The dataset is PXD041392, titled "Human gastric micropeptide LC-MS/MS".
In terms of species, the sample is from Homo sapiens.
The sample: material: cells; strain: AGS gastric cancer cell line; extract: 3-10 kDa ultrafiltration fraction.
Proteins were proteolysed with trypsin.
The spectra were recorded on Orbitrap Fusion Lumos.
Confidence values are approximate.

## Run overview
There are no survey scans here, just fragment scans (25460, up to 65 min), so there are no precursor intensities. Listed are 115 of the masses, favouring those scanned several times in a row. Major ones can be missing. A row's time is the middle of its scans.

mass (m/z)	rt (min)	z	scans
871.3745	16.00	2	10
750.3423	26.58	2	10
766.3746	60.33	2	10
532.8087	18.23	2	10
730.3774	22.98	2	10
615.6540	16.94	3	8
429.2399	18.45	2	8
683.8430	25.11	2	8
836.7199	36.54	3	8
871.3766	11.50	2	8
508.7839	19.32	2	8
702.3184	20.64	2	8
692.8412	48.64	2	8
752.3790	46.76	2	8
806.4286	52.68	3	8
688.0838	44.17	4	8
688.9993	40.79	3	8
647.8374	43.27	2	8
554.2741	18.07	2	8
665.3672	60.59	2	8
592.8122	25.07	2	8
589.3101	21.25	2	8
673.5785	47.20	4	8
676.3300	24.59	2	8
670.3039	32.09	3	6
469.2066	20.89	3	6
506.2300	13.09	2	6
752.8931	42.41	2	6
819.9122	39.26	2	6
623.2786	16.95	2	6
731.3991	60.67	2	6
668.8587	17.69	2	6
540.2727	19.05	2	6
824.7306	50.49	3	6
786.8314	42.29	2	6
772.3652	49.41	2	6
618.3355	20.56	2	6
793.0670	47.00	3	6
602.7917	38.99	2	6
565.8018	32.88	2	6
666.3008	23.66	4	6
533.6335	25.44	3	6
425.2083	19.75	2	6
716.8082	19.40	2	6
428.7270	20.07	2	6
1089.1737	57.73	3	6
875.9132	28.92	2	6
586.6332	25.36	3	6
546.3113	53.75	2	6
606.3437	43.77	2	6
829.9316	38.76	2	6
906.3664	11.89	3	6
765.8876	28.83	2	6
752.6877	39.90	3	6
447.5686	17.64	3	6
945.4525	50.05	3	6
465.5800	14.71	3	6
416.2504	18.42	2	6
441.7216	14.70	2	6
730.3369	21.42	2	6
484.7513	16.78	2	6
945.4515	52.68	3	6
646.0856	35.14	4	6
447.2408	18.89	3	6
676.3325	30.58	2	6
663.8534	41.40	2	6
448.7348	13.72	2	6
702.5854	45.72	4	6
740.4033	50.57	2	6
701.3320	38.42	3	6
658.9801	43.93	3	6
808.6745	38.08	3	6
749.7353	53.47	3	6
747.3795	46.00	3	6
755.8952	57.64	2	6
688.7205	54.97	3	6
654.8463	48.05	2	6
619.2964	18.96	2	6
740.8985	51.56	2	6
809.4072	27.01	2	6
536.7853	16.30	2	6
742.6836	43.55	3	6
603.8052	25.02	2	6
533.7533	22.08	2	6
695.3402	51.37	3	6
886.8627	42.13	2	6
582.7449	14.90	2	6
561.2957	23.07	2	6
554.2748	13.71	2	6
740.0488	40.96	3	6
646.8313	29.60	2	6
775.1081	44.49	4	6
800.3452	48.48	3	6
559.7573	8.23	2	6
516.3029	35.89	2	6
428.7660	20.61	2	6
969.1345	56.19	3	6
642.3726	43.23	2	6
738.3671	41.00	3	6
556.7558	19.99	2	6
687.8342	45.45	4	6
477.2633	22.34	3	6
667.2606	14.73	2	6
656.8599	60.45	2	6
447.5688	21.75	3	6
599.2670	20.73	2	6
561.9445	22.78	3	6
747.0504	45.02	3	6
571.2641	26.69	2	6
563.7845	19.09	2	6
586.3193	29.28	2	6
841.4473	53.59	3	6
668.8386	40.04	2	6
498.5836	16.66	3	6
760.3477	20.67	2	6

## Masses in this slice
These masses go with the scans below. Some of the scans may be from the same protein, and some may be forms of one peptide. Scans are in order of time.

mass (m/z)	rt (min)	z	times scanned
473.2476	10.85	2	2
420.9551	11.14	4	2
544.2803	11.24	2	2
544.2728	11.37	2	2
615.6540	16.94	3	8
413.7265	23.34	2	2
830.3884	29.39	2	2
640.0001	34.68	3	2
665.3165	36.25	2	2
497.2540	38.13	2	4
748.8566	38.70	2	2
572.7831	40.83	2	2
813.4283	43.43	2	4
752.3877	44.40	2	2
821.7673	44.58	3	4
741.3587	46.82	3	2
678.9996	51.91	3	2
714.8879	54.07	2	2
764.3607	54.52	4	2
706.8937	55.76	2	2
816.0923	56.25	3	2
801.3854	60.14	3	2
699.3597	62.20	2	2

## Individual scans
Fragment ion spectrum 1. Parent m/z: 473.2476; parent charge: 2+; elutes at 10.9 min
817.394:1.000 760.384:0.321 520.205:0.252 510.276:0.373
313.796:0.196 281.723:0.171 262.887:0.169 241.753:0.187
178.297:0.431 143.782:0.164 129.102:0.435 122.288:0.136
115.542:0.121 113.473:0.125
Matched peaks: {"510.276": "y4", "760.384": "y6", "817.394": "y7"}
Peptide matches: {"KGYSPTHR": "90%"}

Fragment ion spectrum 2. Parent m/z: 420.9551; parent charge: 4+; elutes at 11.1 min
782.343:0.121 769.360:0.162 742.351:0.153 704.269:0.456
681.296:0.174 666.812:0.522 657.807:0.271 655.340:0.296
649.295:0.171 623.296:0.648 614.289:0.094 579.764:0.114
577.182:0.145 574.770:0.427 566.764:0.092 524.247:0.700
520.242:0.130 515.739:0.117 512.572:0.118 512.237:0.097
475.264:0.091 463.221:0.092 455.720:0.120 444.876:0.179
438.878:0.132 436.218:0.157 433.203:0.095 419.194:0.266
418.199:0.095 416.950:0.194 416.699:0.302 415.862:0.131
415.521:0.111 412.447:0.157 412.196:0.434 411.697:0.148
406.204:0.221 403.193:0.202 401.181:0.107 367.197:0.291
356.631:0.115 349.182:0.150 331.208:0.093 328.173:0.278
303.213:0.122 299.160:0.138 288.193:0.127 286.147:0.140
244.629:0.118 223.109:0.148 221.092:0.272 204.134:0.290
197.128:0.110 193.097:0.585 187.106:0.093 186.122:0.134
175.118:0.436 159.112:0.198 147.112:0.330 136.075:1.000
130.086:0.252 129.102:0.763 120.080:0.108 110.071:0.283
Matched peaks: {"147.112": "y1", "204.134": "y2", "367.197": "y3", "455.720": "y7++", "524.247": "y8++", "574.770": "y9++", "623.296": "y10++", "415.862": "y10+++", "666.812": "y11++", "444.876": "y11+++", "186.122": "b2", "349.182": "b3", "436.218": "b4", "657.807": "b11++", "438.878": "b11+++", "512.237": "b13+++", "129.102": "y1-H2O", "130.086": "y1-NH3", "187.106": "y2-NH3", "515.739": "y8-NH3++", "614.289": "y10-H2O++", "419.194": "b4-NH3", "649.295": "b11-NH3++", "416.699": "p-NH3++++", "193.097": "internal GY-CO", "221.092": "internal GY", "110.071": "imm(H)", "136.075": "imm(Y)", "416.950": "p-NH3++++ M+1", "512.572": "b13+++ M+1"}
Peptide matches: {"KGYSPTHREEEYGK": "99%"}

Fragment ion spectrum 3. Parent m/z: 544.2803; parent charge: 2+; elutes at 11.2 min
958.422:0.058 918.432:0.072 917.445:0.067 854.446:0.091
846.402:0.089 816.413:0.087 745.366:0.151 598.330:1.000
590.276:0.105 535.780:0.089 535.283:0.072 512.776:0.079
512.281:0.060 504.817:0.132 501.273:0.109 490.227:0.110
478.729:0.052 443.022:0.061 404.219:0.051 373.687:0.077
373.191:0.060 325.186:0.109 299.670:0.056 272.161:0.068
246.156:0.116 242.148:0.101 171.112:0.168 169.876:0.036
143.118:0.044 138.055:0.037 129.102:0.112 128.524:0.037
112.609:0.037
Matched peaks: {"246.156": "y2", "404.219": "y4", "501.273": "y5", "598.330": "y6", "299.670": "y6++", "745.366": "y7", "373.191": "y7++", "816.413": "y8", "917.445": "y9", "171.112": "b2", "272.161": "b3", "490.227": "b5", "325.186": "b4-H2O", "143.118": "a2", "512.281": "p-CH4SO++", "535.283": "p-H2O++", "535.780": "p-H2O++ M+1"}
Peptide matches: {"VATAM(ox)PPGTAR": "99%"}

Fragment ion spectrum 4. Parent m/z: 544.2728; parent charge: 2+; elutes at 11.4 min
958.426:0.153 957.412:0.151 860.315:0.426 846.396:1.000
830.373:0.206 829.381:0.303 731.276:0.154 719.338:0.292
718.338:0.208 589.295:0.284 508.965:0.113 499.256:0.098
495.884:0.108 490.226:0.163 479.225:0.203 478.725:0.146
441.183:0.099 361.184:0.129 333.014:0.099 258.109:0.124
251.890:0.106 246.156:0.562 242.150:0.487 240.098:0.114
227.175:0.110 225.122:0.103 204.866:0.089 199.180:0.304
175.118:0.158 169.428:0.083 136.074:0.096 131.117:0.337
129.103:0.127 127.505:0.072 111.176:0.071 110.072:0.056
Matched peaks: nothing assigned
Peptide matches: unknown

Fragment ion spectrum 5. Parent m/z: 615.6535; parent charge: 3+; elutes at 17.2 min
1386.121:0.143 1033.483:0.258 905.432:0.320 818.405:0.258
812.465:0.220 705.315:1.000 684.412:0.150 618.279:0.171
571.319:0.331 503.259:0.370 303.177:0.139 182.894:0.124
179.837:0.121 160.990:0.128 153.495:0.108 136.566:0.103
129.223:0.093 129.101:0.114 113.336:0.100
Matched peaks: {"303.177": "y2", "503.259": "y4", "618.279": "y5", "705.315": "y6", "818.405": "y7", "905.432": "y8", "1033.483": "y9", "571.319": "b5", "684.412": "b6", "812.465": "b7"}
Peptide matches: {"KQISNLQQSISDAEQR": "99%"}

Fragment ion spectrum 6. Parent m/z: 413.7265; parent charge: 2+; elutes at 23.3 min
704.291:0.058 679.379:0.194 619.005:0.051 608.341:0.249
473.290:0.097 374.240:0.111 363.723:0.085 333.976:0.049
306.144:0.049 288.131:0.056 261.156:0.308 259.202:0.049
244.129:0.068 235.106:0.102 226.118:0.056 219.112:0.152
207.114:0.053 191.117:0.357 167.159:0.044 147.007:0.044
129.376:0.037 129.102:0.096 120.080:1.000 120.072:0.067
Matched peaks: {"261.156": "y2", "374.240": "y3", "608.341": "y5", "679.379": "y6", "219.112": "b2", "306.144": "b3", "129.102": "y1-H2O", "244.129": "y2-NH3", "288.131": "b3-H2O", "191.117": "a2", "207.114": "internal SF-CO", "235.106": "internal SF", "120.080": "imm(F)"}
Peptide matches: {"FASFINK": "99%"}

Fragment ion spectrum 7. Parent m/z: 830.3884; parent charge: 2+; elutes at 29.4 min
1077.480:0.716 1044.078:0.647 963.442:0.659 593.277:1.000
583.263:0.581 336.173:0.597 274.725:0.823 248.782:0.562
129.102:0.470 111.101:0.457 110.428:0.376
Matched peaks: {"593.277": "y5", "963.442": "y8", "1077.480": "y9", "583.263": "b5"}
Peptide matches: {"(pyro)-QIKDDNQEIASMER": "60%"}

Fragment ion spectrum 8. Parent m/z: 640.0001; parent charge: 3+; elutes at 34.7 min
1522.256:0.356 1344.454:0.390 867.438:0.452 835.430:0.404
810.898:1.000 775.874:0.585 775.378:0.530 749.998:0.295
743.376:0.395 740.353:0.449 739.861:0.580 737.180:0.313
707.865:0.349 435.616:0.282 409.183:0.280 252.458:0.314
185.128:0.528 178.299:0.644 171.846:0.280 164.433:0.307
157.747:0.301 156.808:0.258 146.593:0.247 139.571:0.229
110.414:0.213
Matched peaks: {"739.861": "y13++", "775.378": "y14++", "810.898": "y15++", "867.438": "y16++", "185.128": "b2", "707.865": "y13-CH4SO++", "743.376": "y14-CH4SO++", "775.874": "y14++ M+1"}
Peptide matches: {"LALAAGPALRPDM(ox)SYAER": "60%"}

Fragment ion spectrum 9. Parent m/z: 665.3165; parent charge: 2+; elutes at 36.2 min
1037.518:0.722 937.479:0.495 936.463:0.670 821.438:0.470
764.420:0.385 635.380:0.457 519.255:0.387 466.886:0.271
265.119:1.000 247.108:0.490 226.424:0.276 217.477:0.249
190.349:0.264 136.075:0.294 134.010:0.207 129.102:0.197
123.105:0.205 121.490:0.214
Matched peaks: {"635.380": "y5", "764.420": "y6", "821.438": "y7", "936.463": "y8", "1037.518": "y9", "519.255": "y9++", "129.102": "y1-H2O", "265.119": "a2", "136.075": "imm(Y)"}
Peptide matches: {"EYTDGEFVEIK": "99%"}

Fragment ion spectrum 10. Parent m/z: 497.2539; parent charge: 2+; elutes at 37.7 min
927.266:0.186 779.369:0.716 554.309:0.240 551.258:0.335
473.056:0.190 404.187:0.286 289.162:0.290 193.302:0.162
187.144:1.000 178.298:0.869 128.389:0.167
Matched peaks: {"289.162": "y2", "551.258": "y4", "779.369": "y6", "187.144": "a2"}
Peptide matches: {"LTVEDFNR": "90%"}

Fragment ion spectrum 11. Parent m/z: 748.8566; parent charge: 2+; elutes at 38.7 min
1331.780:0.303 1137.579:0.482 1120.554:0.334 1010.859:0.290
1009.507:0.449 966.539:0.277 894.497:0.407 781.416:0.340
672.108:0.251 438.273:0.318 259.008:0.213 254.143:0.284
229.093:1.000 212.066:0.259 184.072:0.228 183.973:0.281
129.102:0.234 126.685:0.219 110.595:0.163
Matched peaks: {"438.273": "y3", "781.416": "y6", "894.497": "y7", "1009.507": "y8", "1137.579": "y9", "229.093": "b2", "129.102": "y1-H2O", "1120.554": "y9-NH3", "212.066": "b2-NH3"}
Peptide matches: {"NNMQDLVEDYKK": "99%"}

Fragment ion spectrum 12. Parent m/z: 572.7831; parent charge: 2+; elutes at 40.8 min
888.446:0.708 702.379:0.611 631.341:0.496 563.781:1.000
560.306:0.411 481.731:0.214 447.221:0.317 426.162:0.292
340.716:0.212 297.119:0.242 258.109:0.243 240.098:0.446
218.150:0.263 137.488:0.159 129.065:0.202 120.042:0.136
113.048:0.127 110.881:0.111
Matched peaks: {"218.150": "y2", "447.221": "y4", "560.306": "y5", "631.341": "y6", "702.379": "y7", "888.446": "y9", "240.098": "b2-NH3", "297.119": "b3-NH3", "426.162": "b4-NH3", "563.781": "p-H2O++", "258.109": "internal GEA"}
Peptide matches: {"QQGEAALNDAK": "99%"}

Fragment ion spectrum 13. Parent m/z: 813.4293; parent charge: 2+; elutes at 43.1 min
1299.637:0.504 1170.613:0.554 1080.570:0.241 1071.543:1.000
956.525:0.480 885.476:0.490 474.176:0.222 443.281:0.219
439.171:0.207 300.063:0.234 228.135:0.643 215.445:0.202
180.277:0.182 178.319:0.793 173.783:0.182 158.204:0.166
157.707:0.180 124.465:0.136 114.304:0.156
Matched peaks: {"885.476": "y8", "956.525": "y9", "1071.543": "y10", "1170.613": "y11", "1299.637": "y12", "228.135": "b2"}
Peptide matches: {"LNVEVDAAPTVDLNR": "90%"}

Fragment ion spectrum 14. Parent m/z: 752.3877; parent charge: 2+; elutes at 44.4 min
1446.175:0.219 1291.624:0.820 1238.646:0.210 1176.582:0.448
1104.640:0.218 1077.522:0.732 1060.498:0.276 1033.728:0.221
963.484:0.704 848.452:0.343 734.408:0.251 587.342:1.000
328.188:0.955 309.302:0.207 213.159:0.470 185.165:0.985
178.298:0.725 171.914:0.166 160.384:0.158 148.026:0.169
Matched peaks: {"587.342": "y5", "734.408": "y6", "848.452": "y7", "963.484": "y8", "1077.522": "y9", "1176.582": "y10", "1291.624": "y11", "213.159": "b2", "328.188": "b3", "1060.498": "y9-NH3", "185.165": "a2"}
Peptide matches: {"VLDVNDNFPTLEK": "99%"}

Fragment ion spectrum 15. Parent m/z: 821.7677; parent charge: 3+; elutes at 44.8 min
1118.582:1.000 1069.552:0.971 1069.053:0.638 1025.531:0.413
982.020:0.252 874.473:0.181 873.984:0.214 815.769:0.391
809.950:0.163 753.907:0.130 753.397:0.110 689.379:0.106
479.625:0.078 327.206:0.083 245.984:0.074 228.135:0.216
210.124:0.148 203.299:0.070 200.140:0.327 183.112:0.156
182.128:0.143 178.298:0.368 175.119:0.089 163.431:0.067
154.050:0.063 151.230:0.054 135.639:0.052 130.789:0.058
Matched peaks: {"175.119": "y1", "689.379": "y11++", "809.950": "y13++", "873.984": "y14++", "982.020": "y16++", "1025.531": "y17++", "1069.053": "y18++", "1118.582": "y19++", "228.135": "b2", "327.206": "b3", "210.124": "b2-H2O", "200.140": "a2", "815.769": "p-H2O+++", "1069.552": "y18++ M+1"}
Peptide matches: {"QVVSSSEQLQSYQAEIIELRR": "90%"}

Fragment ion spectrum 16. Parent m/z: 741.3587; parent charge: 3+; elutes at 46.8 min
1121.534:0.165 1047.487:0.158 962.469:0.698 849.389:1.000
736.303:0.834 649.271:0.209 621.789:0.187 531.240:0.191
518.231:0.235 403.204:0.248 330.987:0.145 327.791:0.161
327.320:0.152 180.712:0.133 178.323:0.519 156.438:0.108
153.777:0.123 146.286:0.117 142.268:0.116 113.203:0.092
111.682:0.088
Matched peaks: {"403.204": "y3", "518.231": "y4", "649.271": "y5", "736.303": "y6", "849.389": "y7", "962.469": "y8"}
Peptide matches: {"QMQTQISETNVILSMDNNR": "90%"}

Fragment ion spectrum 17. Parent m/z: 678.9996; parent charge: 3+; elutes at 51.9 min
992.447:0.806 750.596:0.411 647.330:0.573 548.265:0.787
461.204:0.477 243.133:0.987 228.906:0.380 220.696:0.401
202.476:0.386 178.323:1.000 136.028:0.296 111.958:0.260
Matched peaks: {"548.265": "y5", "647.330": "y6", "992.447": "y9", "243.133": "b2", "461.204": "internal PSEF"}
Peptide matches: {"LEVPSEFLQDETVADTNK": "60%"}

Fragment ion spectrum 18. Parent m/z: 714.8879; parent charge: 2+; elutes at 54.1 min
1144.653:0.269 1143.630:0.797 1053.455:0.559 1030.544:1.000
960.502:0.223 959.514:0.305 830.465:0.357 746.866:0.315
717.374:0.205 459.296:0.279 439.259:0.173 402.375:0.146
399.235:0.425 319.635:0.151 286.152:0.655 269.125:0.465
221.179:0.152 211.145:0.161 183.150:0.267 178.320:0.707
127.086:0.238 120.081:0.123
Matched peaks: nothing assigned
Peptide matches: no confident match

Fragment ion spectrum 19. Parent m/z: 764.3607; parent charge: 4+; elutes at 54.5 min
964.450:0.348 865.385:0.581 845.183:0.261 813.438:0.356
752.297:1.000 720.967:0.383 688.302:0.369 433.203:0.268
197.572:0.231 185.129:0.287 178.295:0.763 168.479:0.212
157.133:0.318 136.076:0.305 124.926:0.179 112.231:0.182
Matched peaks: {"752.297": "y6", "865.385": "y7", "433.203": "y7++", "964.450": "y8", "185.129": "b2", "688.302": "y6-CH4SO", "157.133": "a2", "136.076": "imm(Y)"}
Peptide matches: {"ALYDAELSQMQTHISDTSVVLSM(ox)DNNR": "60%"}

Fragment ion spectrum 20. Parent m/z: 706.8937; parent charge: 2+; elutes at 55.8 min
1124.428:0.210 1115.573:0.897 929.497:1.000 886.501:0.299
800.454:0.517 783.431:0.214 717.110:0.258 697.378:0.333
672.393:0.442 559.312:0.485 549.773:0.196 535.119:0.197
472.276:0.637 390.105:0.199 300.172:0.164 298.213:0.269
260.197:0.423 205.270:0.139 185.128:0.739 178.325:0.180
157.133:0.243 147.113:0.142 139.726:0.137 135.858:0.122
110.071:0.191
Matched peaks: {"147.113": "y1", "260.197": "y2", "472.276": "y4", "559.312": "y5", "672.393": "y6", "800.454": "y7", "929.497": "y8", "1115.573": "y9", "185.128": "b2", "298.213": "b3", "783.431": "y7-NH3", "549.773": "y9-NH3++", "157.133": "a2", "300.172": "internal IW"}
Peptide matches: {"LAIWEQLSPDIK": "99%"}

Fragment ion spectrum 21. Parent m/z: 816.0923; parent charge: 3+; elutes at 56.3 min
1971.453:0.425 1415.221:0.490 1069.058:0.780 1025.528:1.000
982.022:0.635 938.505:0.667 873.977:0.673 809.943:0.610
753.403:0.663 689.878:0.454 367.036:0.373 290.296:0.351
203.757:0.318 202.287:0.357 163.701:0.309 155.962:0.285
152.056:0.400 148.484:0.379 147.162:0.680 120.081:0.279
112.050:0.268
Compared with scan 15, the neutral mass is about 17.03 Da lighter. Recurring here: scan 15's y13++, y14++, y16++, y17++ and y18++.
Matched peaks: {"753.403": "y12++", "809.943": "y13++", "873.977": "y14++", "938.505": "y15++", "982.022": "y16++", "1025.528": "y17++", "1069.058": "y18++"}
Peptide matches: {"(pyro)-QVVSSSEQLQSYQAEIIELRR": "90%"}

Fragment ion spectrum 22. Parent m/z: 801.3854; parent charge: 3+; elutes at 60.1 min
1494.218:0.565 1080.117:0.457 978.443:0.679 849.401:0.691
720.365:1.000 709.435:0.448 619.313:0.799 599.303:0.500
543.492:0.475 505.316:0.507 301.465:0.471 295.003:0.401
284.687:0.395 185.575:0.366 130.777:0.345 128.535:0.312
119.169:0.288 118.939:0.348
Matched peaks: {"619.313": "y7", "720.365": "y8", "849.401": "y9", "978.443": "y10", "599.303": "b6"}
Peptide matches: {"AGVLEELGPWGDSLEETGAATGSR": "60%"}

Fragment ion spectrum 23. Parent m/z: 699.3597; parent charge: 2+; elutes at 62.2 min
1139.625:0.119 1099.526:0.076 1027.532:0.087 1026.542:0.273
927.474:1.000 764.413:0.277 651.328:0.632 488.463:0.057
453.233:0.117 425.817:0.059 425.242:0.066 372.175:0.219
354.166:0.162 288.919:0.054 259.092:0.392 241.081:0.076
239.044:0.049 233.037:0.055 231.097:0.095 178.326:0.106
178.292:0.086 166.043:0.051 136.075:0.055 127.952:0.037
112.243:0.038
Matched peaks: {"927.474": "y8", "1026.542": "y9", "1139.625": "y10", "259.092": "b2", "372.175": "b3", "241.081": "b2-H2O", "354.166": "b3-H2O", "453.233": "b4-H2O", "231.097": "a2", "136.075": "imm(Y)"}
Peptide matches: {"EEIVGVATFYNR": "90%"}

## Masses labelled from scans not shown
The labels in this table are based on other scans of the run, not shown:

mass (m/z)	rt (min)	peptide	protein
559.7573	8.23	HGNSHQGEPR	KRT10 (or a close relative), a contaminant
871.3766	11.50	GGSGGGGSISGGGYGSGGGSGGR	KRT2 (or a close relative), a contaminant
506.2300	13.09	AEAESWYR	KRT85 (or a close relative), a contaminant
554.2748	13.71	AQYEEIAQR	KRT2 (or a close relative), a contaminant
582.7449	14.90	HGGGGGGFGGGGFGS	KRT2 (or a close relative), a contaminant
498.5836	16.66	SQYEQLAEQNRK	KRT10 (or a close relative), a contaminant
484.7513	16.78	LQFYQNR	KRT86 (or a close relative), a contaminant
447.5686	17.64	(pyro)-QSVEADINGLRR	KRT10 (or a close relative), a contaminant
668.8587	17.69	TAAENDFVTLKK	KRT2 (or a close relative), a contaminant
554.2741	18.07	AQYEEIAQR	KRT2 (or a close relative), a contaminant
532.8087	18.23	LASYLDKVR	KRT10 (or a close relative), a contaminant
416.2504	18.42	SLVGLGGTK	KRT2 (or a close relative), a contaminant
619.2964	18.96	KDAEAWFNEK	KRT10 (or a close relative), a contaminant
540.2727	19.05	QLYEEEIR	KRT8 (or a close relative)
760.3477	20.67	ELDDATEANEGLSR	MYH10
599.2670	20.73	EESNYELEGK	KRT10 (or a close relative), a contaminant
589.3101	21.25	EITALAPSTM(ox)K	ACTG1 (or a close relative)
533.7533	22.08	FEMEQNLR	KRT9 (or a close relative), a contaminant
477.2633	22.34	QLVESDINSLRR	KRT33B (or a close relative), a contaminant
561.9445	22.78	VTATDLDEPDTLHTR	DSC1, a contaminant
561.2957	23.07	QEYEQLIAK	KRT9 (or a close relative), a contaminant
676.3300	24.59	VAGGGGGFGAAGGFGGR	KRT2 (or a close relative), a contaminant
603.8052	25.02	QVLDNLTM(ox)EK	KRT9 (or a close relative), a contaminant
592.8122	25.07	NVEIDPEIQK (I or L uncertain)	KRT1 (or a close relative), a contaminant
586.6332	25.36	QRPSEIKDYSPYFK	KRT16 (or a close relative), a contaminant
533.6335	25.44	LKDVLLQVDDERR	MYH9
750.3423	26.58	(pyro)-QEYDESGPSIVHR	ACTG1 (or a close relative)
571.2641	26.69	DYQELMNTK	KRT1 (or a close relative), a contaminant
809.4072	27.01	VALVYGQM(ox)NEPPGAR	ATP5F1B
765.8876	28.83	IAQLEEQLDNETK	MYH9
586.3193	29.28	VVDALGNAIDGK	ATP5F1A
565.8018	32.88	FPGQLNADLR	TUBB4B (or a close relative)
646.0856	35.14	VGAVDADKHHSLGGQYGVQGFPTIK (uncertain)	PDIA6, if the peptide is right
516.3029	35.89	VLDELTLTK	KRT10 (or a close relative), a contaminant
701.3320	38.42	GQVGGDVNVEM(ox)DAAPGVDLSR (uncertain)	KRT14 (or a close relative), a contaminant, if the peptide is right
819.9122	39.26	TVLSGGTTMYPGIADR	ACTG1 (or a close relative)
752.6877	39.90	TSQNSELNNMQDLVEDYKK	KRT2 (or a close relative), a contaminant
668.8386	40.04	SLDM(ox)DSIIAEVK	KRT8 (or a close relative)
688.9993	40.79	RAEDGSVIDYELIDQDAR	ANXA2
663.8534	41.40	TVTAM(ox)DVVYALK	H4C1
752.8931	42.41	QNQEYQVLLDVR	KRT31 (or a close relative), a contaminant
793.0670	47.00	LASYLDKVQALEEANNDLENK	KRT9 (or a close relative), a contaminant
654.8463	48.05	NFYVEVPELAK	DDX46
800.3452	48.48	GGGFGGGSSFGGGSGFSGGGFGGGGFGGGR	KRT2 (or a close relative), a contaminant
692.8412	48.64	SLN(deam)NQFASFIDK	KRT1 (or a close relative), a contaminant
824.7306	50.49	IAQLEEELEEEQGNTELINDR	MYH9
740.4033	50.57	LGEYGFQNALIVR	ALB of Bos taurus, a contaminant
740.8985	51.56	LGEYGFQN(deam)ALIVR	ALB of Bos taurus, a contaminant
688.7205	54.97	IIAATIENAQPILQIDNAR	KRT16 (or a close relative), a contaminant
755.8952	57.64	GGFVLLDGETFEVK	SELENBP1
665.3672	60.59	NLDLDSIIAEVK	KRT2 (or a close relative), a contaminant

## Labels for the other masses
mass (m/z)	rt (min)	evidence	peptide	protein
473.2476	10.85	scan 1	KGYSPTHR	FLG, a contaminant
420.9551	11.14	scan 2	KGYSPTHREEEYGK	FLG, a contaminant
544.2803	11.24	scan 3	VATAM(ox)PPGTAR	IFT74
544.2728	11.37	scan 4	unknown	-
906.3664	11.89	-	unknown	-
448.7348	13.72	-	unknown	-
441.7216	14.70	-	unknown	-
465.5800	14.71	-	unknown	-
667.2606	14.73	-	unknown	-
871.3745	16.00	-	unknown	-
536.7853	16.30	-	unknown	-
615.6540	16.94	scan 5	KQISNLQQSISDAEQR	KRT1 (or a close relative), a contaminant
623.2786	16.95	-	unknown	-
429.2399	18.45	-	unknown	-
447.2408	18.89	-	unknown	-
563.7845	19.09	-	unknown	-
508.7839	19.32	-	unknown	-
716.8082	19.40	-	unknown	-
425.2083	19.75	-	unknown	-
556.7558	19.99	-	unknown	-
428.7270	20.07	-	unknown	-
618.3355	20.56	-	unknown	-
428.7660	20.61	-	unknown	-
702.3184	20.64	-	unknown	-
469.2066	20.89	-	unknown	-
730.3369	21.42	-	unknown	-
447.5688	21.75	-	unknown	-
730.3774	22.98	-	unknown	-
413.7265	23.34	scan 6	FASFINK	KRT82 (or a close relative), a contaminant
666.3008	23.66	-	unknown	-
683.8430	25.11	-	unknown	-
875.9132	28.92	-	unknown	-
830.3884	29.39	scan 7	(pyro)-QIKDDNQEIASMER (uncertain)	IFT74, if the peptide is right
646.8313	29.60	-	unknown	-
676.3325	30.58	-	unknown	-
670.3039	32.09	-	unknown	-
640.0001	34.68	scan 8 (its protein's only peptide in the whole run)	LALAAGPALRPDM(ox)SYAER (uncertain)	ATN1, if the peptide is right (rests on one peptide)
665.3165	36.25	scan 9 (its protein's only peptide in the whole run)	EYTDGEFVEIK	HEPHL1 (rests on one peptide)
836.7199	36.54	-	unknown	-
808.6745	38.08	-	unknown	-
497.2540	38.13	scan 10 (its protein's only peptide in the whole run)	LTVEDFNR	TAF6L (rests on one peptide)
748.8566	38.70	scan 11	NNMQDLVEDYKK	KRT2 (or a close relative), a contaminant
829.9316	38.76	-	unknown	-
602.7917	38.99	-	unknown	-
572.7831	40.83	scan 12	QQGEAALNDAK	KRT82 (or a close relative), a contaminant
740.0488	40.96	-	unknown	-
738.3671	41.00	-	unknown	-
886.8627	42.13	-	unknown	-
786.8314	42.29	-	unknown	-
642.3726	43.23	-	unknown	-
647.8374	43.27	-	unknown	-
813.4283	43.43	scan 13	LNVEVDAAPTVDLNR	KRT31 (or a close relative), a contaminant
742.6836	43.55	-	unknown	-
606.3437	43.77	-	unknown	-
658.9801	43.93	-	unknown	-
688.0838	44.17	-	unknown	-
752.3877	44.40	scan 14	VLDVNDNFPTLEK	DSG4
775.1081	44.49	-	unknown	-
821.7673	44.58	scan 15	QVVSSSEQLQSYQAEIIELRR	KRT31 (or a close relative), a contaminant
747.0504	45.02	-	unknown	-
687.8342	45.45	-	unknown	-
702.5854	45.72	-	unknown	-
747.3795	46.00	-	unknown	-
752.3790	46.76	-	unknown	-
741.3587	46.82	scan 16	QMQTQISETNVILSMDNNR	KRT1 (or a close relative), a contaminant
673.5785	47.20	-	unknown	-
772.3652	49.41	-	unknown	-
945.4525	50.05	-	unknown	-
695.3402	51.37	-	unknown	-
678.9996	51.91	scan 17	LEVPSEFLQDETVADTNK (uncertain)	IFT81, if the peptide is right
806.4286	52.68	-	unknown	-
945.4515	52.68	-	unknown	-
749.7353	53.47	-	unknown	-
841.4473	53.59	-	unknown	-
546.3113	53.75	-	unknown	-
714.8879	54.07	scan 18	unknown	-
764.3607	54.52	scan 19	ALYDAELSQMQTHISDTSVVLSM(ox)DNNR (uncertain)	KRT6A (or a close relative), a contaminant, if the peptide is right
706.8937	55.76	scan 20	LAIWEQLSPDIK	DHRS9
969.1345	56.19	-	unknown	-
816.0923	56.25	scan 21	(pyro)-QVVSSSEQLQSYQAEIIELRR	KRT31 (or a close relative), a contaminant
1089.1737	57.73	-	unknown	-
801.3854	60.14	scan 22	AGVLEELGPWGDSLEETGAATGSR (uncertain)	AHNAK2, if the peptide is right
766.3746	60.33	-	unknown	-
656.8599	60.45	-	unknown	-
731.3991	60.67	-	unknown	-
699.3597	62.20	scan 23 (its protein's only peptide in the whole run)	EEIVGVATFYNR	PDE6A (or a close relative) (rests on one peptide)

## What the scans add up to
- Scans 1 and 2: 2 peptides of Filaggrin (FLG, P20930), a common contaminant. These scans cover residues 162-175 of its 4061 residues.
- Scans 5 and 16: 2 peptides of Keratin, type II cytoskeletal 1 (KRT1, P04264), a common contaminant. These scans cover residues 325-343 and 417-432 of its 644 residues.
- Scans 6 and 12: 2 peptides of Keratin, type II cuticular Hb2 (KRT82, Q9NSB4), a common contaminant. These scans cover residues 131-137 and 369-379 of its 513 residues.
- Scans 13, 15 and 21: 2 peptides of Keratin, type I cuticular Ha1 (KRT31, Q15323), a common contaminant. These scans cover residues 209-223 and 257-277 of its 416 residues. 1 of the peptides could also come from a close relative.